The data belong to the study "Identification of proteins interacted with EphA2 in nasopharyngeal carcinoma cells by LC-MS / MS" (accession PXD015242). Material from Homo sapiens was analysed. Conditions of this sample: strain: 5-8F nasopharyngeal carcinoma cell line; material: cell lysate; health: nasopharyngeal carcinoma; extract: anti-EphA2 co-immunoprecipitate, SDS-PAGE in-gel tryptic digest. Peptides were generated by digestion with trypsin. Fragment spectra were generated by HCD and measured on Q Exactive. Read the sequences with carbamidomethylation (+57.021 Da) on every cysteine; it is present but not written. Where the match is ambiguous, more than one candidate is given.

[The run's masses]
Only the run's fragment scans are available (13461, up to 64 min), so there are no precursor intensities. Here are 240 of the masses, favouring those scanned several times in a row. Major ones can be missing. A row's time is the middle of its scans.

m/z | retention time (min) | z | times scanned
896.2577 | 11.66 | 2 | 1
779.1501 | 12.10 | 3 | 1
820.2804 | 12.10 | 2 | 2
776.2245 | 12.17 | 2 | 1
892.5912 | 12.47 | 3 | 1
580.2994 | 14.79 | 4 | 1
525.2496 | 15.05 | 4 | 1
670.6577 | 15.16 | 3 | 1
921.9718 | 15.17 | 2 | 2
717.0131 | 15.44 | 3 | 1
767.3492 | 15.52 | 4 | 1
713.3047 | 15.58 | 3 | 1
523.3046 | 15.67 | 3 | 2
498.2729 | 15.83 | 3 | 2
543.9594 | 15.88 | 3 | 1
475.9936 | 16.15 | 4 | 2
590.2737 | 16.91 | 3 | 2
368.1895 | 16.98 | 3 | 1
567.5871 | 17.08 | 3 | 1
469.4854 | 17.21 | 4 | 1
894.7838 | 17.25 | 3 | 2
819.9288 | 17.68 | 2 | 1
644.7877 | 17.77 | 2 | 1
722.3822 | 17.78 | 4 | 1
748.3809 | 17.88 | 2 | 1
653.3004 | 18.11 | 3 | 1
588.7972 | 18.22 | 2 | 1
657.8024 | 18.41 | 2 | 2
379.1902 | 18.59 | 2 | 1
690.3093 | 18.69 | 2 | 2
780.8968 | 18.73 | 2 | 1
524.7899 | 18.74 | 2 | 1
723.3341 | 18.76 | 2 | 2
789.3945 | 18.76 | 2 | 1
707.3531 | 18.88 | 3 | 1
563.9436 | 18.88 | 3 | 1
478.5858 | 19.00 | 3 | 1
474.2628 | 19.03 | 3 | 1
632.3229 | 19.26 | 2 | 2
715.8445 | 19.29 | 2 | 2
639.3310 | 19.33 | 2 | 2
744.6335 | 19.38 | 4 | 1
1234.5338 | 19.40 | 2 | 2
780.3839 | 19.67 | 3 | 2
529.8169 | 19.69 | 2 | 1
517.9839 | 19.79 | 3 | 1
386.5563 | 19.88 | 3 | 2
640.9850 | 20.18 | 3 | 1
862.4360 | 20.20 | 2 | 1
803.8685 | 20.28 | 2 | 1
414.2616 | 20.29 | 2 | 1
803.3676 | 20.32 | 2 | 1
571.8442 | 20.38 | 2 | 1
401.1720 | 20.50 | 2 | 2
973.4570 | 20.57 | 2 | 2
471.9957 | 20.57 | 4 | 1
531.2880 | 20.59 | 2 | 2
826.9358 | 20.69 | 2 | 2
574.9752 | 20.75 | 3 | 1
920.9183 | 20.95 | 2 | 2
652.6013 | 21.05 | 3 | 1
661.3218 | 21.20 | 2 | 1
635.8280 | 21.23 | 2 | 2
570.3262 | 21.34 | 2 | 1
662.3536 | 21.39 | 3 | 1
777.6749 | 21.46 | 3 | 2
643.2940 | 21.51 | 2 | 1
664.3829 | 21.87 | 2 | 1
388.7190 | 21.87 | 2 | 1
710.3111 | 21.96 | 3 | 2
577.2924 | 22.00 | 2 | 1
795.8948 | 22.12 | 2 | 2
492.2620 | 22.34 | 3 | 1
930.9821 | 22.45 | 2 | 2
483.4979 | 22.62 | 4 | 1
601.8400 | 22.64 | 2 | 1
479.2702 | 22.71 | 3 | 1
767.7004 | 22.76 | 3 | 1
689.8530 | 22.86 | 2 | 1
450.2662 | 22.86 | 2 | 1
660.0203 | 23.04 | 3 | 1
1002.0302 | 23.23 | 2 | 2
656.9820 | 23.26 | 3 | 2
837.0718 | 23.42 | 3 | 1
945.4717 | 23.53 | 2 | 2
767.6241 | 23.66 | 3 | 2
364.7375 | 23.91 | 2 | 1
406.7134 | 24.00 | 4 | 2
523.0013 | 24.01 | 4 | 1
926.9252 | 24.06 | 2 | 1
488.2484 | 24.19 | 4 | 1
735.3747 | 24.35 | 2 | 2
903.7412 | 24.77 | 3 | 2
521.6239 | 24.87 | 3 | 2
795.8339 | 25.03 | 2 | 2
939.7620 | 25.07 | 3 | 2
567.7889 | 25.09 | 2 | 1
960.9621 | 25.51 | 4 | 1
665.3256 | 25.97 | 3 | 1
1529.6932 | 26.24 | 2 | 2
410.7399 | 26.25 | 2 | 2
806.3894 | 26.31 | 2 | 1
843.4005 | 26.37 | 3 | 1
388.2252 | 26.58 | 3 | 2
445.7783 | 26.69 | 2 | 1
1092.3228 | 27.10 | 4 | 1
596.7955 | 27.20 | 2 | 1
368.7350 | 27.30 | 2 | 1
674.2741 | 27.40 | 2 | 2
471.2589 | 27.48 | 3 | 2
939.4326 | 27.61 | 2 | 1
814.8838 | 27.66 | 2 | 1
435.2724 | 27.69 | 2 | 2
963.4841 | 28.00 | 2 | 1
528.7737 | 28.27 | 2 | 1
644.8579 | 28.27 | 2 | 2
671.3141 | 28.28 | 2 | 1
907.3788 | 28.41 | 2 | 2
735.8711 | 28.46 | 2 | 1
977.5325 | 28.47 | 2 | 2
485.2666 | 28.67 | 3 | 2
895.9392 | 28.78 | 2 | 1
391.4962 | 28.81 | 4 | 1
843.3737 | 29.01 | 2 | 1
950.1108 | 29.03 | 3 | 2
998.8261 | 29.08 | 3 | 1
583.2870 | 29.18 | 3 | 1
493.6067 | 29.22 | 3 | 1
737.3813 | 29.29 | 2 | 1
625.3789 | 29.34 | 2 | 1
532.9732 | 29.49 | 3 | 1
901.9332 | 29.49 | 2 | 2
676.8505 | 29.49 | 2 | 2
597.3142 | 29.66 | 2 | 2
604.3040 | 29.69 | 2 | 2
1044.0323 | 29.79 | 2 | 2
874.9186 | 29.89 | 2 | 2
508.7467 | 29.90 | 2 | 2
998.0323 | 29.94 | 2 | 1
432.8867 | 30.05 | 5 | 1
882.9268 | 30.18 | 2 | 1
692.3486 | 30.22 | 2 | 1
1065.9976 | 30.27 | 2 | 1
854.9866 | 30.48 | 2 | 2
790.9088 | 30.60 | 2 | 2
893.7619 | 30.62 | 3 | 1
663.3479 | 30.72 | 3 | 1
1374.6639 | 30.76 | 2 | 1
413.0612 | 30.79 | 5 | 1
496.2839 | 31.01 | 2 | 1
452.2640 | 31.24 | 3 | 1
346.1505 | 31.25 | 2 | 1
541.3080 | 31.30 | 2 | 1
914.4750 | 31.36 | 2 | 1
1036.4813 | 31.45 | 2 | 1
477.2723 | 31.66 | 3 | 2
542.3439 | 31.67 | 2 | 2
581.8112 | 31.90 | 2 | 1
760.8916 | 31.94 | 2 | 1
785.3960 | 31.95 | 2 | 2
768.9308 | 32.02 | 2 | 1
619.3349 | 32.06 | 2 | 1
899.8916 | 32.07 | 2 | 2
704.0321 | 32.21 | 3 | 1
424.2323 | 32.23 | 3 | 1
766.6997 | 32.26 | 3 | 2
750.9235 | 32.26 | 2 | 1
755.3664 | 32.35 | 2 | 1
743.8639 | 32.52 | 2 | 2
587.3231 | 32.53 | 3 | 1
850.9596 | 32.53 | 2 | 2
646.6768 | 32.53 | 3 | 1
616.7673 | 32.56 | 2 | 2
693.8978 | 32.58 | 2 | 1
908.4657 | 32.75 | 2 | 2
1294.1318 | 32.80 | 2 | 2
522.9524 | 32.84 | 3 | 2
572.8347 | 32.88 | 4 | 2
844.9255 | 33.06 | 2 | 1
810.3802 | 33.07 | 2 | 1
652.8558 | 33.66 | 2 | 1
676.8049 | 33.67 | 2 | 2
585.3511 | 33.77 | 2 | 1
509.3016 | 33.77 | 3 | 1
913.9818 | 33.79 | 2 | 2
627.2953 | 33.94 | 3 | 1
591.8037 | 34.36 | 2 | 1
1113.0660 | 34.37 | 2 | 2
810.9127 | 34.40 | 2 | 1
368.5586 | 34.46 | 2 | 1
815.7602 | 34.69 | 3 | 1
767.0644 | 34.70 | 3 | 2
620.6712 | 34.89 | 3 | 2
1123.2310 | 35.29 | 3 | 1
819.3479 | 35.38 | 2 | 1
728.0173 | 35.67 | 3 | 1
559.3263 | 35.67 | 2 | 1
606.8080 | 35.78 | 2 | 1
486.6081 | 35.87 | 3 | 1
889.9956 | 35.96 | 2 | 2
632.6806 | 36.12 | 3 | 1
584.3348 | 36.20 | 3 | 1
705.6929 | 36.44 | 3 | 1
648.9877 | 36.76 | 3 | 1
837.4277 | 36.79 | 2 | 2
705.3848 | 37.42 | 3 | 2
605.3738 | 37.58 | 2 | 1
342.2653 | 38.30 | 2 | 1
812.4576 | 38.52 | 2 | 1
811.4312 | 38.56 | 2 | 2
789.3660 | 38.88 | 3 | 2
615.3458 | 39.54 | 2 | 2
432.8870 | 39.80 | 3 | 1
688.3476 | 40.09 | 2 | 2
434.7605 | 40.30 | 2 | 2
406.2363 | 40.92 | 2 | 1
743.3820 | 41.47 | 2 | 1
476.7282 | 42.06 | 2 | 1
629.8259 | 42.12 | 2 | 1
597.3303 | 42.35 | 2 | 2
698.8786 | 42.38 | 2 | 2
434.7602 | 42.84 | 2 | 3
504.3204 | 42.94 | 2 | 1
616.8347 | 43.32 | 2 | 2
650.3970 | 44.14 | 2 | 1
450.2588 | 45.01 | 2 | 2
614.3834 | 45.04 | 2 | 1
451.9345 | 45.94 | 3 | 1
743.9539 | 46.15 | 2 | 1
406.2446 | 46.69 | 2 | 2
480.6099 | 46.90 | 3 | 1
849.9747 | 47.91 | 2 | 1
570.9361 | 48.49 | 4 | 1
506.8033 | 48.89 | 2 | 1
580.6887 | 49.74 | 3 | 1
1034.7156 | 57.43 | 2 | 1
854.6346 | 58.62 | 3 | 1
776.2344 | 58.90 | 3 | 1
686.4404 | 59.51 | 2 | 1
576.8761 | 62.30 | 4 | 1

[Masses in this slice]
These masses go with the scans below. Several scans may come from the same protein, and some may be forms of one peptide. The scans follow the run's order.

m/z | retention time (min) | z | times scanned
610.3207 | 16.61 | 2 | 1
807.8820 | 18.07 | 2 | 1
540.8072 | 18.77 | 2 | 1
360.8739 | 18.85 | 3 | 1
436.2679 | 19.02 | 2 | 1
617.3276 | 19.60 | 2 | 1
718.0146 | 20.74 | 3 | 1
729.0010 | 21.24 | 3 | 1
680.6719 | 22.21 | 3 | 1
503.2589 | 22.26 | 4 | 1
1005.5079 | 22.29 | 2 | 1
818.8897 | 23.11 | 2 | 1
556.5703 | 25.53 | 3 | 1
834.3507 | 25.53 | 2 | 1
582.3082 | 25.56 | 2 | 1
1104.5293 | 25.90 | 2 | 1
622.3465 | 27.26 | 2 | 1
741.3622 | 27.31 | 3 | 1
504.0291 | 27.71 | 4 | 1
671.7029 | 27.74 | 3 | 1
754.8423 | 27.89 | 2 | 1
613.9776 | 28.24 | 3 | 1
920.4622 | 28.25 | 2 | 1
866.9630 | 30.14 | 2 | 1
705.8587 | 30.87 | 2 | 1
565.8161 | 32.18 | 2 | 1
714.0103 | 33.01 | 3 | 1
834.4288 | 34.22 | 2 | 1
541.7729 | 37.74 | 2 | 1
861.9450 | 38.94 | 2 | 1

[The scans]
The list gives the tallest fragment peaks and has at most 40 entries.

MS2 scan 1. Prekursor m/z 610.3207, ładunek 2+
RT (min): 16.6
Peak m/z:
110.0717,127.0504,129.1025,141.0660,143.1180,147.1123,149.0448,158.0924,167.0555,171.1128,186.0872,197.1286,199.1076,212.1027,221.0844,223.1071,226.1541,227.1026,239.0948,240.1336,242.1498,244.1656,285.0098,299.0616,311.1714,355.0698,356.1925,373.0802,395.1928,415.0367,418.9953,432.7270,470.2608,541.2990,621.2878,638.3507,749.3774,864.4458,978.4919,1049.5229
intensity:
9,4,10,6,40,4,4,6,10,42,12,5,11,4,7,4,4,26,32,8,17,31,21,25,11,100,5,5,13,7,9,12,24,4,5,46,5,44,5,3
Peak assignments: 147.1123: y(1) +K; 244.1656: y(2) +P; 470.2608: y(4) +PE; 541.2990: y(5) +A; 638.3507: y(6) +P; 864.4458: y(8) +PE; 432.7270: y(8)²⁺; 978.4919: y(9) +N; 1049.5229: y(10) +A; 171.1128: b(2) +GL; 242.1498: b(3) +A; 356.1925: b(4) +N; 129.1025: y(1)-H2O; 226.1541: y(2)-H2O; 749.3774: y(7)-H2O; 143.1180: a(2); 158.0924: internal AN-CO; 186.0872: internal AN; 199.1076: internal PE-CO; 212.1027: internal NP; 227.1026: internal PE; 395.1928: internal PEPA; 621.2878: internal PEPAPE
Sequence: GLANPEPAPEPK (prob. 99%)

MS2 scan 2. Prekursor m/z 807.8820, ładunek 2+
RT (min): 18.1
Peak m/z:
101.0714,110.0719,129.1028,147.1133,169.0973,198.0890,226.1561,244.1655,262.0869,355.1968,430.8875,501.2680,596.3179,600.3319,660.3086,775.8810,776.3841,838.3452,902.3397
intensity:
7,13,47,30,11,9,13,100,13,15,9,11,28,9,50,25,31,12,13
Peak assignments: 147.1133: y(1) +K; 244.1655: y(2) +P; 501.2680: y(4) +QE; 600.3319: y(5) +V; 262.0869: b(2) +M(+15.99)N; 902.3397: b(7); 129.1028: y(1)-H2O; 226.1561: y(2)-H2O; 355.1968: y(3)-H2O; 198.0890: b(2)-CH4SO; 775.8810: prec-CH4SO²⁺; 101.0714: Imm-Q; 110.0719: Imm-H; 776.3841: prec-CH4SO²⁺ 13C
Sequence: M(+15.99)NECTHLIVQEPK (prob. 90%)

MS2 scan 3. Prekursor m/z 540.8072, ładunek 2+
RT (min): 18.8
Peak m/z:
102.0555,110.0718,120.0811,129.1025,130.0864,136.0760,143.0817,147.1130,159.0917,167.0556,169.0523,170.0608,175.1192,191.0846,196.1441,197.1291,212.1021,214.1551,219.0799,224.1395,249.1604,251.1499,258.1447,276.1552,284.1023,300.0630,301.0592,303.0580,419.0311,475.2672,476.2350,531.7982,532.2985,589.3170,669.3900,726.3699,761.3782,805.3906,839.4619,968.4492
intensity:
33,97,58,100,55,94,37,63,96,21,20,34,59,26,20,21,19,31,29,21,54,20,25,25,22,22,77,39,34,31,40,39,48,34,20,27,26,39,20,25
Peak assignments: 147.1130: y(1) +K; 276.1552: y(2) +E; 476.2350: y(4) +AE; 589.3170: y(5) +L; 839.4619: y(7) +LH; 129.1025: y(1)-H2O; 130.0864: y(1)-NH3; 258.1447: y(2)-H2O; 224.1395: b(2)-H2O; 475.2672: b(4)-NH3; 214.1551: a(2); 531.7982: prec-H2O²⁺; 102.0555: Imm-E; 110.0718: Imm-H; 532.2985: prec-H2O²⁺ 13C
Sequence: QLLHLAEEK (prob. 99%)

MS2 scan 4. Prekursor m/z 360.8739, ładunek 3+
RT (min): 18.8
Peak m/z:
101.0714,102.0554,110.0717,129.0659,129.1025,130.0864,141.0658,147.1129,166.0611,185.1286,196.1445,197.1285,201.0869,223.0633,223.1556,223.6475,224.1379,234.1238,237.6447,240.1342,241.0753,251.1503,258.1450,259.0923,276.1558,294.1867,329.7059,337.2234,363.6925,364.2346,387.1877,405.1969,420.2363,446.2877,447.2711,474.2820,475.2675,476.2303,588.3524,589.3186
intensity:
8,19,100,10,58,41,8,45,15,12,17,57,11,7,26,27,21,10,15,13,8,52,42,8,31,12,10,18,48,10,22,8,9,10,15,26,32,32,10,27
Same neutral mass as scan 3, in a different charge state and at about the same time. Recurring here: scan 3's y(1), y(2), y(4) and y(5).
Peak assignments: 147.1129: y(1) +K; 276.1558: y(2) +E; 405.1969: y(3) +E; 476.2303: y(4) +A; 589.3186: y(5) +L; 363.6925: y(6)²⁺ +H; 420.2363: y(7)²⁺ +L; 129.1025: y(1)-H2O; 130.0864: y(1)-NH3; 258.1450: y(2)-H2O; 387.1877: y(3)-H2O; 224.1379: b(2)-H2O; 337.2234: b(3)-H2O; 474.2820: b(4)-H2O; 475.2675: b(4)-NH3; 237.6447: b(4)-H2O²⁺; 588.3524: b(5)-NH3; 294.1867: b(5)-H2O²⁺; 329.7059: b(6)-H2O²⁺; 101.0714: a(1); 185.1286: internal LA; 201.0869: internal AE; 223.1556: internal LH-CO; 251.1503: internal LH; 259.0923: internal EE; 364.2346: internal LLH; 102.0554: Imm-E; 110.0717: Imm-H
Sequence: QLLHLAEEK (prob. 99%)

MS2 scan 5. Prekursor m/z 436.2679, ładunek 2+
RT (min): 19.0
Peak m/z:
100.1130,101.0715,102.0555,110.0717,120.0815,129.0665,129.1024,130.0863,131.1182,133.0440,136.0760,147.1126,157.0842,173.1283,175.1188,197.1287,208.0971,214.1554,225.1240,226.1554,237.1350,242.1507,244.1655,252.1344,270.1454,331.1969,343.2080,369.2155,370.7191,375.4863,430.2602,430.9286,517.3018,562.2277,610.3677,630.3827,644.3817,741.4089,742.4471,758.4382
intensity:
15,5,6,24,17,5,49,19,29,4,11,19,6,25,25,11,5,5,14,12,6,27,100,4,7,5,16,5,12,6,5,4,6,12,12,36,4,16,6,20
Peak assignments: 147.1126: y(1) +K; 244.1655: y(2) +P; 430.2602: y(4) +SV; 517.3018: y(5) +S; 630.3827: y(6) +L; 758.4382: y(7) +Q; 242.1507: b(2) +IQ; 129.1024: y(1)-H2O; 130.0863: y(1)-NH3; 226.1554: y(2)-H2O; 741.4089: y(7)-NH3; 370.7191: y(7)-H2O²⁺; 225.1240: b(2)-NH3; 610.3677: b(6)-H2O; 214.1554: a(2); 197.1287: internal VP; 101.0715: Imm-Q
Sequence: IQLSSVPK (prob. 99%)

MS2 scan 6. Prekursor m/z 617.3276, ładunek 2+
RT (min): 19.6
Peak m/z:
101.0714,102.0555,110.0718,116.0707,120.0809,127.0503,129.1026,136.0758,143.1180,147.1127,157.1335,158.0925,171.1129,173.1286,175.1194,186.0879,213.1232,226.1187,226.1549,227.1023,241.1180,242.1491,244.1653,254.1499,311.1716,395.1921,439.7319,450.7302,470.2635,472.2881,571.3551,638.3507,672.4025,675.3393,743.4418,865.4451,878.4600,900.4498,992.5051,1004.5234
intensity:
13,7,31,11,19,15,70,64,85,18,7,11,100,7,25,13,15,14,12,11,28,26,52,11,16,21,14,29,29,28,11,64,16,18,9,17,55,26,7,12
Against scan 1, this peptide measures about 14.01 Da heavier. The peaks in common include that scan's b(2), b(3), y(1), y(2), y(4) and y(6). Shifted by that mass, divided by the ion's charge: that scan's y(8) to 878.4600, y(8)²⁺ to 439.7319, y(9) to 992.5051.
Peak assignments: 147.1127: y(1) +K; 244.1653: y(2) +P; 470.2635: y(4) +PE; 638.3507: y(6) +PA; 878.4600: y(8) +PE(+14.02); 439.7319: y(8)²⁺; 992.5051: y(9) +N; 171.1129: b(2) +GL; 242.1491: b(3) +A; 129.1026: y(1)-H2O; 226.1549: y(2)-H2O; 675.3393: b(7)-H2O; 143.1180: a(2); 158.0925: internal AN-CO; 186.0879: internal AN; 213.1232: internal PE(+14.02)-CO; 227.1023: internal PE; 241.1180: internal PE(+14.02); 395.1921: internal PAPE; 102.0555: Imm-E
Sequence: GLANPE(+14.02)PAPEPK (prob. 90%)

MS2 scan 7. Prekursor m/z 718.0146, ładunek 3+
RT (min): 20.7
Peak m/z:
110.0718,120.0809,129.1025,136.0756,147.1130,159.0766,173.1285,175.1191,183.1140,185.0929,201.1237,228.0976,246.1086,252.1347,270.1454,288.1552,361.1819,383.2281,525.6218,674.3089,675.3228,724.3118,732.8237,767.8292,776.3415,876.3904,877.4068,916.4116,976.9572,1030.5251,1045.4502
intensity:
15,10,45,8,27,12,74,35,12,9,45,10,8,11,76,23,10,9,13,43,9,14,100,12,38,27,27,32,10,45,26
Peak assignments: 175.1191: y(1) +R; 361.1819: y(3) +GE; 674.3089: y(6) +PSE; 916.4116: y(8) +NQ; 1045.4502: y(9) +E; 732.8237: y(13)²⁺; 776.3415: y(14)²⁺ +S; 876.3904: y(16)²⁺ +SL; 201.1237: b(2) +LS; 288.1552: b(3) +S; 724.3118: y(13)-NH3²⁺; 767.8292: y(14)-NH3²⁺; 183.1140: b(2)-H2O; 270.1454: b(3)-H2O; 383.2281: b(4)-H2O; 173.1285: a(2); 185.0929: internal SP; 110.0718: Imm-H
Sequence: LSSLSLSPANHENQPSEGER (prob. 99%)

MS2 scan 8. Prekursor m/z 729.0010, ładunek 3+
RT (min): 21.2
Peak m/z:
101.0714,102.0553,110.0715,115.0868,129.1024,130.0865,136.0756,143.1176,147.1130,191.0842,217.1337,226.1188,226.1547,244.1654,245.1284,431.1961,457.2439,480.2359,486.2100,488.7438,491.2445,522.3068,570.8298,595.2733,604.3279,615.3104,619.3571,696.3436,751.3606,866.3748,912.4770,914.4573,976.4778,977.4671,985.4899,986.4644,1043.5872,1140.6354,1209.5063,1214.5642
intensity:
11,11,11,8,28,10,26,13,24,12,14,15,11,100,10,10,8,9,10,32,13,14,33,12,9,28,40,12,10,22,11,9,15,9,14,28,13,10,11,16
Peak assignments: 147.1130: y(1) +K; 491.2445: y(4) +TNE; 604.3279: y(5) +L; 751.3606: y(6) +M(+15.99); 976.4778: y(8) +PQ; 488.7438: y(8)²⁺; 486.2100: b(4); 866.3748: b(8); 1209.5063: b(11) +VDE; 129.1024: y(1)-H2O; 130.0865: y(1)-NH3; 912.4770: y(8)-CH4SO; 480.2359: y(8)-NH3²⁺; 595.2733: internal PPDAVD; 101.0714: Imm-Q; 102.0553: Imm-E; 110.0715: Imm-H; 136.0756: Imm-Y
Sequence: YGQHPPDAVDEPQM(+15.99)LTNEK (prob. 90%)

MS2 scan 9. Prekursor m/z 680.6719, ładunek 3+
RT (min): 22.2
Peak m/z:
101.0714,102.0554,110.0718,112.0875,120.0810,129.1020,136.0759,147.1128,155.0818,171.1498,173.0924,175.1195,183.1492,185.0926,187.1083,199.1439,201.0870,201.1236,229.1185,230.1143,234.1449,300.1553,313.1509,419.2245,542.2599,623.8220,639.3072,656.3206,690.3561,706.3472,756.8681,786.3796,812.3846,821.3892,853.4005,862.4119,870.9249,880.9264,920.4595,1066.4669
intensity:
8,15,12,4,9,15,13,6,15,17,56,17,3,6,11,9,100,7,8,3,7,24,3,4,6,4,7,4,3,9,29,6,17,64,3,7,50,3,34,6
Peak assignments: 175.1195: y(1) +R; 690.3561: y(5); 920.4595: y(7) +TE; 542.2599: y(8)²⁺ +Y; 706.3472: y(11)²⁺ +TQV; 756.8681: y(12)²⁺ +T; 821.3892: y(13)²⁺ +E; 870.9249: y(14)²⁺ +V; 201.0870: b(2) +AE; 300.1553: b(3) +V; 1066.4669: y(8)-NH3; 812.3846: y(13)-H2O²⁺; 862.4119: y(14)-NH3²⁺; 173.0924: a(2); 171.1498: internal VV-CO; 199.1439: internal VV; 201.1236: internal EV-CO; 229.1185: internal EV; 230.1143: internal TQ; 101.0714: Imm-Q; 102.0554: Imm-E; 112.0875: Imm-R-NH3; 136.0759: Imm-Y
Sequence: AEVVETTQVYTEEETRR (prob. 99%)

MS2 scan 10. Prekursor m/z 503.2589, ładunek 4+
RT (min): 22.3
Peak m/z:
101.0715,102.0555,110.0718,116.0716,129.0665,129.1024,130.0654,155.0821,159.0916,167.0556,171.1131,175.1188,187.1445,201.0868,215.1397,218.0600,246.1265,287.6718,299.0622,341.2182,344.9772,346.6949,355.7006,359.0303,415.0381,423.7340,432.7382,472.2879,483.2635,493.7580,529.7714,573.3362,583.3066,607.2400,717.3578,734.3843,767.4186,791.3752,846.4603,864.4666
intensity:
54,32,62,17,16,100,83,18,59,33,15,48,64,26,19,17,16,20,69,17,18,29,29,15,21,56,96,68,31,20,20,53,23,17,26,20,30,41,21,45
Peak assignments: 175.1188: y(1) +R; 472.2879: y(4) +PSL; 573.3362: y(5) +T; 355.7006: y(6)²⁺ +H; 767.4186: y(7) +G; 864.4666: y(8) +P; 432.7382: y(8)²⁺; 483.2635: y(9)²⁺ +T; 583.3066: y(11)²⁺ +AE; 717.3578: b(6); 346.6949: y(6)-H2O²⁺; 846.4603: y(8)-H2O; 423.7340: y(8)-H2O²⁺; 155.0821: internal PG; 201.0868: internal AE; 101.0715: Imm-Q; 102.0555: Imm-E; 110.0718: Imm-H; 159.0916: Imm-W
Sequence: KLSSWDQAETPGHTPSLR (prob. 99%)

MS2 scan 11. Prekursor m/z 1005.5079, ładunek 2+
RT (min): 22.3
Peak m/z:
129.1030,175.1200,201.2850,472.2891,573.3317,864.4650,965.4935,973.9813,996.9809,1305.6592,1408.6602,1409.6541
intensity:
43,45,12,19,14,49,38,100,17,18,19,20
Same neutral mass as scan 10, at another charge and at about the same time. The peaks in common include scan 10's y(1), y(4), y(5) and y(8).
Peak assignments: 175.1200: y(1) +R; 472.2891: y(4) +PSL; 573.3317: y(5) +T; 864.4650: y(8) +PGH; 1408.6602: y(13); 996.9809: prec-NH3²⁺; 1409.6541: y(13) 13C
Sequence: KLSSWDQAETPGHTPSLR (prob. 90%)

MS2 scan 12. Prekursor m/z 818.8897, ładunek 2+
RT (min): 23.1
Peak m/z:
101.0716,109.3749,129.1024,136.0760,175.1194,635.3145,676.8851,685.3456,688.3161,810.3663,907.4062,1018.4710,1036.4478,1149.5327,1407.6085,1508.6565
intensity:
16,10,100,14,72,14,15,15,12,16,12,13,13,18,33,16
Peak assignments: 175.1194: y(1) +R; 635.3145: y(5); 907.4062: y(7) +E(+14.02)E; 1036.4478: y(8) +E; 1149.5327: y(9) +L; 1407.6085: y(11) +EE; 1508.6565: y(12) +T; 810.3663: prec-NH3²⁺
Sequence: KTEELEE(+14.02)ESFPER (prob. 40%) or KTEELEEE(+14.02)SFPER (prob. 40%)
The fragments leave the site open.

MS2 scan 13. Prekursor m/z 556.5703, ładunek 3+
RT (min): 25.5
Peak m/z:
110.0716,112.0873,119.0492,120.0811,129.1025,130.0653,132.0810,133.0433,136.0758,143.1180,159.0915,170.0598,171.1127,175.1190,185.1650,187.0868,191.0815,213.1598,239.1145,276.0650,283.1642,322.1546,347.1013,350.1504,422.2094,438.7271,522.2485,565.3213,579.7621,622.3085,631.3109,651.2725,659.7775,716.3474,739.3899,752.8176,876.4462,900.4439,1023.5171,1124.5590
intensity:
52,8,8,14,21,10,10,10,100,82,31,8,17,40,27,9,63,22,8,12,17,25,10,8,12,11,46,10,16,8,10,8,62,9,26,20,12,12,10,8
Peak assignments: 175.1190: y(1) +R; 565.3213: y(4) +AYR; 283.1642: y(4)²⁺; 422.2094: y(6)²⁺ +YD; 522.2485: y(8)²⁺ +AE; 579.7621: y(9)²⁺ +D; 659.7775: y(10)²⁺ +C; 752.8176: y(11)²⁺ +W; 350.1504: b(2) +YW; 322.1546: a(2); 276.0650: internal CD; 347.1013: internal CDA; 112.0873: Imm-R-NH3; 133.0433: Imm-C(cam); 136.0758: Imm-Y; 159.0915: Imm-W
Sequence: YWCDAEYDAYRR (prob. 99%)

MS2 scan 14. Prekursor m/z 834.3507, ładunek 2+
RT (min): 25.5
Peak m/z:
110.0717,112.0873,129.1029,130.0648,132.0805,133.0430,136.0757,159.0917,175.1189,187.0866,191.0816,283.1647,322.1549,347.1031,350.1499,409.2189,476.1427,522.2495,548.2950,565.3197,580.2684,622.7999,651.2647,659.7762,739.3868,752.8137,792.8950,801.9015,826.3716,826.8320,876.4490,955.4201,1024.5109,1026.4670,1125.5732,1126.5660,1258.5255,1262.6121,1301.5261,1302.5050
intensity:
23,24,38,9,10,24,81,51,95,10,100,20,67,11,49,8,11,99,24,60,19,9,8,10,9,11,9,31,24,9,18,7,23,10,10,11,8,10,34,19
Same neutral mass as scan 13, at another charge and at about the same time. Recurring here: scan 13's b(2), y(1), y(4), y(8)²⁺, y(10)²⁺ and y(11)²⁺.
Peak assignments: 175.1189: y(1) +R; 565.3197: y(4) +AYR; 522.2495: y(8)²⁺; 659.7762: y(10)²⁺ +CD; 752.8137: y(11)²⁺ +W; 350.1499: b(2) +YW; 548.2950: y(4)-NH3; 955.4201: y(7)-NH3; 1026.4670: y(8)-NH3; 1301.5261: y(10)-NH3; 651.2647: y(10)-NH3²⁺; 322.1549: a(2); 347.1031: internal CDA; 476.1427: internal CDAE; 112.0873: Imm-R-NH3; 133.0430: Imm-C(cam); 136.0757: Imm-Y; 159.0917: Imm-W
Sequence: YWCDAEYDAYRR (prob. 90%)

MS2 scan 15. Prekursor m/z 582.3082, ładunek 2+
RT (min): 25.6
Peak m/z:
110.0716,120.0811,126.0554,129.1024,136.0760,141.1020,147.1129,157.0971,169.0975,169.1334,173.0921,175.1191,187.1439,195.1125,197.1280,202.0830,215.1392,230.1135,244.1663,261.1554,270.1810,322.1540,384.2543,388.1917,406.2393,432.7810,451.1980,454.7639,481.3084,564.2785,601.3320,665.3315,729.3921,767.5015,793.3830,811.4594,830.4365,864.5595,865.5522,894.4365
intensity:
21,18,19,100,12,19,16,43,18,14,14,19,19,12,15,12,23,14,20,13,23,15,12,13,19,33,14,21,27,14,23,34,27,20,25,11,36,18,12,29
Peak assignments: 175.1191: y(1) +R; 322.1540: y(2) +M(+15.99); 451.1980: y(3) +E; 564.2785: y(4) +L; 665.3315: y(5) +T; 793.3830: y(6) +Q; 894.4365: y(7) +T; 157.0971: b(2) +GV; 270.1810: b(3) +L; 601.3320: y(5)-CH4SO; 729.3921: y(6)-CH4SO; 388.1917: y(6)-H2O²⁺; 830.4365: y(7)-CH4SO; 129.1024: a(2)
Sequence: GVLTQTLEM(+15.99)R (prob. 99%)

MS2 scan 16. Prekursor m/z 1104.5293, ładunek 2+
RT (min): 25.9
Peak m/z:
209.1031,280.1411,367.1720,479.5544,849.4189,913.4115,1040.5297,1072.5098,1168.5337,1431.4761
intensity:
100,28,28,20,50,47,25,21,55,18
Peak assignments: 913.4115: y(8); 1168.5337: y(11) +PSA; 209.1031: b(2) +AH; 280.1411: b(3) +A; 367.1720: b(4) +S; 1040.5297: b(11); 849.4189: y(8)-CH4SO
Sequence: AHASPFSGALTPSAPPGPEM(+15.99)NR (prob. 60%)

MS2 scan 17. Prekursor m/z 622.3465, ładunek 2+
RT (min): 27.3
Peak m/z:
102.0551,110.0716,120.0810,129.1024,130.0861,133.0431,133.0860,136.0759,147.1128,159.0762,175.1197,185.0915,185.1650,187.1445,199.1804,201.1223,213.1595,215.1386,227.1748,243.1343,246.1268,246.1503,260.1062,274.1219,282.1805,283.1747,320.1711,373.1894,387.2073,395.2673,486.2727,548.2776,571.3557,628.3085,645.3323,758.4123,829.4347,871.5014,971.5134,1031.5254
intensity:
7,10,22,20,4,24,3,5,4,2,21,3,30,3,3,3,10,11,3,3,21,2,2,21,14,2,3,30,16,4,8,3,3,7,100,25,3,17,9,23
Peak assignments: 175.1197: y(1) +R; 548.2776: y(5); 645.3323: y(6) +P; 758.4123: y(7) +L; 871.5014: y(8) +L; 1031.5254: y(9) +C; 213.1595: b(2) +LV; 373.1894: b(3) +C; 486.2727: b(4) +L; 628.3085: y(6)-NH3; 185.1650: a(2); 185.0915: internal PS; 199.1804: internal LL-CO; 227.1748: internal LL; 246.1268: internal CL-CO; 260.1062: internal VC; 274.1219: internal CL; 387.2073: internal CLL; 133.0431: Imm-C(cam)
Sequence: LVCLLPSSQAR (prob. 99%)

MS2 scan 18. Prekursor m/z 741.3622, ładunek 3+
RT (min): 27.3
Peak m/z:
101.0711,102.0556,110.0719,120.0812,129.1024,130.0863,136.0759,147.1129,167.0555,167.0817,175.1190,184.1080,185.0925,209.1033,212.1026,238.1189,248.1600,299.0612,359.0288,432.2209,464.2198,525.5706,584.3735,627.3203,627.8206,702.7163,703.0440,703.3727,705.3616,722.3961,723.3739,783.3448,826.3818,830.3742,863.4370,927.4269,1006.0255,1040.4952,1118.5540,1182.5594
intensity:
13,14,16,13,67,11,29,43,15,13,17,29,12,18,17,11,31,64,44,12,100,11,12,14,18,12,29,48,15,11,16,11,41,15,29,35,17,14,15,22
Peak assignments: 175.1190: y(1) +R; 830.3742: y(7); 927.4269: y(8) +P; 1182.5594: y(11) +PSA; 209.1033: b(2) +AH; 464.2198: b(5) +ASP; 826.3818: b(9); 1040.4952: b(11) +LT; 863.4370: y(8)-CH4SO; 1118.5540: y(11)-CH4SO; 110.0719: Imm-H; 120.0812: Imm-F
Sequence: AHASPFSGALTPSAPPGPE(+14.02)M(+15.99)NR (prob. 35%)

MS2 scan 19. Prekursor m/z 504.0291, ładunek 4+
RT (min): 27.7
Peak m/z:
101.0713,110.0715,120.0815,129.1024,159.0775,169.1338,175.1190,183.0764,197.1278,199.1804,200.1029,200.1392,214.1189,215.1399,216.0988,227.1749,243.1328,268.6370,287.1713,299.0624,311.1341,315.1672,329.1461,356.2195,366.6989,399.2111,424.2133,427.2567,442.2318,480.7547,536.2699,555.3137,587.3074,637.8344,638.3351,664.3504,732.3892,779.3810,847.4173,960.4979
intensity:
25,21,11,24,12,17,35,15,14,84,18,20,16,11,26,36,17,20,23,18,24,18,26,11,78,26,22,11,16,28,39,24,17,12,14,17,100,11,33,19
Peak assignments: 175.1190: y(1) +R; 399.2111: y(3) +SH; 536.2699: y(4) +H; 268.6370: y(4)²⁺; 732.3892: y(6) +PV; 366.6989: y(6)²⁺; 847.4173: y(7) +D; 424.2133: y(7)²⁺; 960.4979: y(8) +I; 480.7547: y(8)²⁺; 587.3074: y(11)²⁺ +GGV; 637.8344: y(12)²⁺ +T; 227.1749: b(2) +LL; 356.2195: b(3) +E; 427.2567: b(4) +A; 555.3137: b(5) +Q; 664.3504: y(13)-H2O²⁺; 199.1804: a(2); 159.0775: internal TG; 169.1338: internal PV-CO; 197.1278: internal PV; 200.1029: internal AQ; 214.1189: internal GGV; 215.1399: internal LE-CO; 216.0988: internal TGG; 243.1328: internal LE; 311.1341: internal EAQ-H2O; 315.1672: internal TGGV; 329.1461: internal EAQ; 442.2318: internal LEAQ; 101.0713: Imm-Q; 110.0715: Imm-H; 638.3351: y(12)²⁺ 13C
Sequence: LLEAQIATGGVIDPVHSHR (prob. 99%)

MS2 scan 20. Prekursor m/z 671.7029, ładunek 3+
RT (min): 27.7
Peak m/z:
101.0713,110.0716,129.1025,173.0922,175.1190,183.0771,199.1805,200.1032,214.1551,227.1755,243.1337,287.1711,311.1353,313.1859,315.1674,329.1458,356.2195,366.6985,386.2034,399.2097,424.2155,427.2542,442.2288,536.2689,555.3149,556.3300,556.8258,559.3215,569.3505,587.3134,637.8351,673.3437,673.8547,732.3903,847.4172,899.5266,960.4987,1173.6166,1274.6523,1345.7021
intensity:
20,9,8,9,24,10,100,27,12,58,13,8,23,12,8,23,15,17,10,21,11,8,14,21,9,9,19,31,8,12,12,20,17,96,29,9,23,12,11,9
The same neutral mass as scan 19, at another charge and at about the same time. Shared peaks include that scan's y(4), y(6), y(6)²⁺, y(7), y(7)²⁺, y(8), y(11)²⁺ and y(12)²⁺.
Peak assignments: 175.1190: y(1) +R; 399.2097: y(3) +SH; 536.2689: y(4) +H; 732.3903: y(6) +PV; 366.6985: y(6)²⁺; 847.4172: y(7) +D; 424.2155: y(7)²⁺; 960.4987: y(8) +I; 1173.6166: y(11) +GGV; 587.3134: y(11)²⁺; 1274.6523: y(12) +T; 637.8351: y(12)²⁺; 1345.7021: y(13) +A; 673.3437: y(13)²⁺; 227.1755: b(2) +LL; 356.2195: b(3) +E; 427.2542: b(4) +A; 555.3149: b(5) +Q; 199.1805: a(2); 173.0922: internal AT; 200.1032: internal AQ; 243.1337: internal LE; 311.1353: internal EAQ-H2O; 313.1859: internal AQI; 315.1674: internal TGGV; 329.1458: internal EAQ; 442.2288: internal LEAQ; 101.0713: Imm-Q; 110.0716: Imm-H
Sequence: LLEAQIATGGVIDPVHSHR (prob. 99%)

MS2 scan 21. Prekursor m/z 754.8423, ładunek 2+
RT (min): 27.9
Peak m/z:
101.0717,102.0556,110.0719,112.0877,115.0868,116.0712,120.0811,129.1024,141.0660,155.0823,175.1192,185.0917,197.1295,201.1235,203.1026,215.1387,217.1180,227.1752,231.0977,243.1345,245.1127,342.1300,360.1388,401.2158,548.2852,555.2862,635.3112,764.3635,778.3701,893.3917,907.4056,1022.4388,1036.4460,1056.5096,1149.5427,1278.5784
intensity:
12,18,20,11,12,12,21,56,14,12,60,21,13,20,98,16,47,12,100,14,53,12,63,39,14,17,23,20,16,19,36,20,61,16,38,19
Peak assignments: 175.1192: y(1) +R; 401.2158: y(3) +PE; 548.2852: y(4) +F; 635.3112: y(5) +S; 778.3701: y(6) +E(+14.02); 907.4056: y(7) +E; 1036.4460: y(8) +E; 1149.5427: y(9) +L; 1278.5784: y(10) +E; 231.0977: b(2) +TE; 360.1388: b(3) +E; 342.1300: b(3)-H2O; 203.1026: a(2); 215.1387: internal EL-CO; 243.1345: internal EL; 102.0556: Imm-E; 112.0877: Imm-R-NH3; 120.0811: Imm-F
Sequence: TEELEEE(+14.02)SFPER (prob. 45%) or TEELEE(+14.02)ESFPER (prob. 30%) or TEELE(+14.02)EESFPER (prob. 10%)
The fragments leave the site open.

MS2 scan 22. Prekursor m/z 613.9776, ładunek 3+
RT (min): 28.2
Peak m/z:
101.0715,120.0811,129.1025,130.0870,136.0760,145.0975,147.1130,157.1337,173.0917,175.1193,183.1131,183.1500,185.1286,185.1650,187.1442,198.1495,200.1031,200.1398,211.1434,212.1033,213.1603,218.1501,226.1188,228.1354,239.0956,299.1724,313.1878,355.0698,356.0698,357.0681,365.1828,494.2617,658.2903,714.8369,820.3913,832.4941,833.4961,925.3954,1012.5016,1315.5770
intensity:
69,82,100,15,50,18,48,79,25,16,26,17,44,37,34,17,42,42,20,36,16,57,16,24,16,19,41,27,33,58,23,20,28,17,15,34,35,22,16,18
Peak assignments: 147.1130: y(1) +K; 218.1501: y(2) +A; 494.2617: y(4) +FE; 925.3954: y(8); 1315.5770: y(11) +FDK; 658.2903: y(11)²⁺; 714.8369: y(12)²⁺ +I; 185.1286: b(2) +LA; 313.1878: b(3) +Q; 129.1025: y(1)-H2O; 130.0870: y(1)-NH3; 200.1398: y(2)-H2O; 157.1337: a(2); 299.1724: internal AQV; 101.0715: Imm-Q; 120.0811: Imm-F
Sequence: LAQVIFDKNDSDFEAK (prob. 99%)

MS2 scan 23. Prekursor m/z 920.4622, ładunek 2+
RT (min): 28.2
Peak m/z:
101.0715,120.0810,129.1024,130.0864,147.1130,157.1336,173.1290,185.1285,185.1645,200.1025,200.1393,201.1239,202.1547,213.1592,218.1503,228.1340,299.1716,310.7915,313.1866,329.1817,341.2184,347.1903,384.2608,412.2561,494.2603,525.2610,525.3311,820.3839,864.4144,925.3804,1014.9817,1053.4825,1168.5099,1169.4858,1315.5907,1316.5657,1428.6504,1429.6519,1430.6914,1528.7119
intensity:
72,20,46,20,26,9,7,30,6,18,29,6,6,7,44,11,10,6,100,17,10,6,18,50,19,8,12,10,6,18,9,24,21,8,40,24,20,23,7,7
The same neutral mass as scan 22, at another charge and at about the same time. Shared peaks include that scan's b(2), b(3), y(1), y(2), y(4), y(8) and y(11).
Peak assignments: 147.1130: y(1) +K; 218.1503: y(2) +A; 347.1903: y(3) +E; 494.2603: y(4) +F; 925.3804: y(8); 1053.4825: y(9) +K; 1168.5099: y(10) +D; 1315.5907: y(11) +F; 1428.6504: y(12) +I; 185.1285: b(2) +LA; 313.1866: b(3) +Q; 412.2561: b(4) +V; 525.3311: b(5) +I; 129.1024: y(1)-H2O; 130.0864: y(1)-NH3; 200.1393: y(2)-H2O; 201.1239: y(2)-NH3; 329.1817: y(3)-H2O; 157.1336: a(2); 384.2608: a(4); 185.1645: internal VI-CO; 200.1025: internal AQ; 213.1592: internal VI; 228.1340: internal QV; 299.1716: internal AQV; 341.2184: internal QVI; 101.0715: Imm-Q; 120.0810: Imm-F; 1429.6519: y(12) 13C
Sequence: LAQVIFDKNDSDFEAK (prob. 99%)

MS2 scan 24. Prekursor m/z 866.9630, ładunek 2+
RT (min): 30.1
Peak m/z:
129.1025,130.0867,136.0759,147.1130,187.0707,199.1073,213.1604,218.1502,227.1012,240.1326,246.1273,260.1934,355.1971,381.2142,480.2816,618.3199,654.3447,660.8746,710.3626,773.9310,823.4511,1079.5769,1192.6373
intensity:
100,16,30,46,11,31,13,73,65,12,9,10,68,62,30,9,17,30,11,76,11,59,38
Peak assignments: 147.1130: y(1) +K; 218.1502: y(2) +A; 381.2142: y(3) +Y; 480.2816: y(4) +V; 710.3626: y(6) +TE; 823.4511: y(7) +L; 1079.5769: y(10) +GQA; 1192.6373: y(11) +L; 660.8746: y(12)²⁺ +K; 773.9310: y(14)²⁺ +PE; 187.0707: b(2) +GE; 654.3447: b(6); 129.1025: y(1)-H2O; 130.0867: y(1)-NH3; 618.3199: b(12)-H2O²⁺; 199.1073: internal EP-CO; 227.1012: internal EP; 355.1971: internal PEK; 136.0759: Imm-Y
Sequence: GEPEKLGQALTEVYAK (prob. 99%)

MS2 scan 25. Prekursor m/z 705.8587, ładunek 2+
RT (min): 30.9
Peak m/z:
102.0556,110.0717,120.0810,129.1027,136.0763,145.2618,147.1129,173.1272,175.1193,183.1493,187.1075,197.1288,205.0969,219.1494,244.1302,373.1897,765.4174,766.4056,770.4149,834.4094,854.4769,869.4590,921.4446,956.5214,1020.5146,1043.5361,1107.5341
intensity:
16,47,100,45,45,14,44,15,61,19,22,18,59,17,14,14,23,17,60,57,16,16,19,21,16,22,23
Peak assignments: 175.1193: y(1) +R; 834.4094: y(8); 1020.5146: y(10) +SV; 1107.5341: y(11) +S; 205.0969: b(2) +FG; 770.4149: y(8)-CH4SO; 956.5214: y(10)-CH4SO; 373.1897: b(4)-H2O; 244.1302: internal GVS; 102.0556: Imm-E; 120.0810: Imm-F
Sequence: FGVSSVAEAM(+15.99)ALGR (prob. 90%)

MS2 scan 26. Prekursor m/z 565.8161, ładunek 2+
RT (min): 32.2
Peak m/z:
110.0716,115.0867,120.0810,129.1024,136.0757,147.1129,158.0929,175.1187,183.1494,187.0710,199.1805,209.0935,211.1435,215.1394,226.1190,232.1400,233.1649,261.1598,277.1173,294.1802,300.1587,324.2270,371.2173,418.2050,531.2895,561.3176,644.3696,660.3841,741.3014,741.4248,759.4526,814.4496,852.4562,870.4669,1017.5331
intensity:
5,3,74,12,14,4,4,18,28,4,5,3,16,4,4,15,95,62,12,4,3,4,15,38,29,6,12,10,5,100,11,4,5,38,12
Peak assignments: 175.1187: y(1) +R; 232.1400: y(2) +G; 418.2050: y(4) +GE; 531.2895: y(5) +L; 644.3696: y(6) +I; 741.4248: y(7) +P; 371.2173: y(7)²⁺; 870.4669: y(8) +E; 1017.5331: y(9) +F; 261.1598: b(2) +IF; 158.0929: y(1)-NH3; 852.4562: y(8)-H2O; 233.1649: a(2); 183.1494: internal PI-CO; 187.0710: internal GE; 211.1435: internal PI; 277.1173: internal FE; 324.2270: internal PIL; 120.0810: Imm-F
Sequence: IFEPILGEGR (prob. 99%)

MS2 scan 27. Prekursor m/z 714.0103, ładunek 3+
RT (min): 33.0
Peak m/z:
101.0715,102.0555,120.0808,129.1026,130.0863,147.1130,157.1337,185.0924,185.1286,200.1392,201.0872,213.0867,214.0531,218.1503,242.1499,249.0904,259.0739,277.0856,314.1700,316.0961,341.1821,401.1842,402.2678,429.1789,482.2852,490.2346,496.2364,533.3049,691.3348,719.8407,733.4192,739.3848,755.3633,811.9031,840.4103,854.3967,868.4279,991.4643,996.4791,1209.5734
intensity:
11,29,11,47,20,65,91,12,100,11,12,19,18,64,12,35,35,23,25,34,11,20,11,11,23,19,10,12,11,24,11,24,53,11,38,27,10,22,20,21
Peak assignments: 147.1130: y(1) +K; 218.1503: y(2) +A; 402.2678: y(4) +AI; 691.3348: y(6) +CE; 854.3967: y(7) +Y; 991.4643: y(8) +H; 496.2364: y(8)²⁺; 1209.5734: y(10) +AF; 719.8407: y(12)²⁺ +TQ; 755.3633: y(13)²⁺ +A; 811.9031: y(14)²⁺ +L; 840.4103: y(15)²⁺ +G; 185.1286: b(2) +LA; 314.1700: b(3) +E; 129.1026: y(1)-H2O; 130.0863: y(1)-NH3; 200.1392: y(2)-H2O; 157.1337: a(2); 201.0872: internal AE; 242.1499: internal GLA; 249.0904: internal EM(+15.99)-CO; 259.0739: internal EM(+15.99)-H2O; 277.0856: internal EM(+15.99); 101.0715: Imm-Q; 102.0555: Imm-E; 120.0808: Imm-F
Sequence: LAEM(+15.99)GLATQAFHYCEAIAK (prob. 99%)

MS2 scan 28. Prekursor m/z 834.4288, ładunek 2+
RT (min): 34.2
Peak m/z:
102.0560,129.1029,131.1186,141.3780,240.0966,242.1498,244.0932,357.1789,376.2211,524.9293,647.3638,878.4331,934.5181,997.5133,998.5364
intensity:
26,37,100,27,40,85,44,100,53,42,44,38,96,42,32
Peak assignments: 376.2211: y(3) +TQK; 647.3638: y(6) +SAL; 934.5181: y(9) +SSI; 242.1498: b(2) +LQ; 357.1789: b(3) +D; 129.1029: y(1)-H2O; 244.0932: internal QD
Sequence: LQDYDVSSISALTQK (prob. 90%)

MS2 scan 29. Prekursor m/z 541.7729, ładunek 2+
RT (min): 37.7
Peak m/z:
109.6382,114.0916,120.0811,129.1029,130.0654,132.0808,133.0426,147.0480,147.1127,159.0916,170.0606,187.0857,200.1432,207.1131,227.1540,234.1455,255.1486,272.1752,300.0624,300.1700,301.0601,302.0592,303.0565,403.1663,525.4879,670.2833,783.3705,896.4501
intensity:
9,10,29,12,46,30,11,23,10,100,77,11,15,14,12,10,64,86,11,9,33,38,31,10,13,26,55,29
Peak assignments: 147.1127: y(1) +K; 234.1455: y(2) +S; 670.2833: y(5) +ECF; 783.3705: y(6) +L; 896.4501: y(7) +L; 300.1700: b(2) +WL; 129.1029: y(1)-H2O; 272.1752: a(2); 403.1663: internal LEC; 120.0811: Imm-F; 133.0426: Imm-C(cam); 159.0916: Imm-W
Sequence: WLLECFSK (prob. 99%)

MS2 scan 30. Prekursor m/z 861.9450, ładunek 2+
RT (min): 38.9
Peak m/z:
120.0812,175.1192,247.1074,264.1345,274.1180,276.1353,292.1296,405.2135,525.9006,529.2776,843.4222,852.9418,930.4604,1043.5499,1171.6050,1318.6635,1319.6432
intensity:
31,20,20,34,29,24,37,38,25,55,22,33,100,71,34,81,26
Peak assignments: 175.1192: y(1) +R; 529.2776: y(4) +PQE; 843.4222: y(7) +SLN; 930.4604: y(8) +S; 1043.5499: y(9) +L; 1171.6050: y(10) +Q; 1318.6635: y(11) +F; 292.1296: b(2) +QY; 405.2135: b(3) +I; 274.1180: b(2)-H2O; 264.1345: a(2); 852.9418: prec-H2O²⁺; 276.1353: internal FQ; 120.0812: Imm-F
Sequence: QYIFQLSSLNPQER (prob. 99%)

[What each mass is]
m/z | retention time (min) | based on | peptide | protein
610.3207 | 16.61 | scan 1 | GLANPEPAPEPK | SEC16A
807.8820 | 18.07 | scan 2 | M(+15.99)NECTHLIVQEPK | TOPBP1
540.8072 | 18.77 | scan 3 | QLLHLAEEK | HDLBP
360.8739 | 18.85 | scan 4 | QLLHLAEEK | HDLBP
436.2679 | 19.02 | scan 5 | IQLSSVPK | MARF1
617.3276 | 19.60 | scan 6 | GLANPE(+14.02)PAPEPK | SEC16A
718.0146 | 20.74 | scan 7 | LSSLSLSPANHENQPSEGER | MARF1
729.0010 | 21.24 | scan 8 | YGQHPPDAVDEPQM(+15.99)LTNEK | DNMT1
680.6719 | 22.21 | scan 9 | AEVVETTQVYTEEETRR | PLEC
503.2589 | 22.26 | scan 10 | KLSSWDQAETPGHTPSLR | SF3B1
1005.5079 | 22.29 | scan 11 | KLSSWDQAETPGHTPSLR | SF3B1
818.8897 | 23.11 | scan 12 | KTEELEE(+14.02)ESFPER (site uncertain) | THRAP3
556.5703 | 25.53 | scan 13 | YWCDAEYDAYRR | SEC16A
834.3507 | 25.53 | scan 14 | YWCDAEYDAYRR | SEC16A
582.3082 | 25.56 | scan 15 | GVLTQTLEM(+15.99)R | TOPBP1
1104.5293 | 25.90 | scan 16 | AHASPFSGALTPSAPPGPEM(+15.99)NR (uncertain) | SEC16A, if the peptide is right
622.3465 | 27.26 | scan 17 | LVCLLPSSQAR | MARF1
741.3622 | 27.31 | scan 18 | AHASPFSGALTPSAPPGPE(+14.02)M(+15.99)NR (only a guess) | SEC16A, if the peptide is right
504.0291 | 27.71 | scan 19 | LLEAQIATGGVIDPVHSHR | PLEC (or a close relative)
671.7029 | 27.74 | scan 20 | LLEAQIATGGVIDPVHSHR | PLEC (or a close relative)
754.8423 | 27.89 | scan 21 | TEELEEE(+14.02)SFPER (site uncertain) | THRAP3
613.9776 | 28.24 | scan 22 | LAQVIFDKNDSDFEAK | UBAP2
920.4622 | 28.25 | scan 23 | LAQVIFDKNDSDFEAK | UBAP2
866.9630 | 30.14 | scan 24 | GEPEKLGQALTEVYAK | HDLBP
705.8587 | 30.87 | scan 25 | FGVSSVAEAM(+15.99)ALGR | POLD1
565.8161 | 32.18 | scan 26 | IFEPILGEGR | POLD1
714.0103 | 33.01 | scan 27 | LAEM(+15.99)GLATQAFHYCEAIAK | SEC16A
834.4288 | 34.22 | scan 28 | LQDYDVSSISALTQK | MARF1
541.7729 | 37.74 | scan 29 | WLLECFSK | TOPBP1
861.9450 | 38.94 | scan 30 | QYIFQLSSLNPQER | TOPBP1

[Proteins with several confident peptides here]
- Scans 1, 6, 13, 14 and 27: 3 peptides of Protein transport protein Sec16A (SEC16A, O15027). These scans cover residues 1291-1302, 1813-1831 and 2253-2264 of its 2357 residues. Scans 16 and 18 may belong here too.
- Scans 2, 15, 29 and 30: 4 peptides of DNA topoisomerase 2-binding protein 1 (TOPBP1, Q92547). These scans cover residues 235-247, 426-433, 1059-1068 and 1267-1280 of its 1522 residues.
- Scans 3, 4 and 24: 2 peptides of Vigilin (HDLBP, Q00341). These scans cover residues 345-360 and 715-723 of its 1268 residues.
- Scans 5, 7, 17 and 28: 4 peptides of Meiosis regulator and mRNA stability factor 1 (MARF1, Q9Y4F3). These scans cover residues 91-98, 934-944, 1374-1388 and 1565-1584 of its 1742 residues.
- Scans 9, 19 and 20: 2 peptides of Plectin (PLEC, Q15149). These scans cover residues 2942-2960 and 3686-3702 of its 4684 residues. 1 of the peptides could also come from a close relative.
- Scans 12 and 21: 2 peptides of Thyroid hormone receptor-associated protein 3 (THRAP3, Q9Y2W1). These scans cover residues 486-498 of its 955 residues.
- Scans 25 and 26: 2 peptides of DNA polymerase delta catalytic subunit (POLD1, P28340). These scans cover residues 763-776 and 969-978 of its 1107 residues.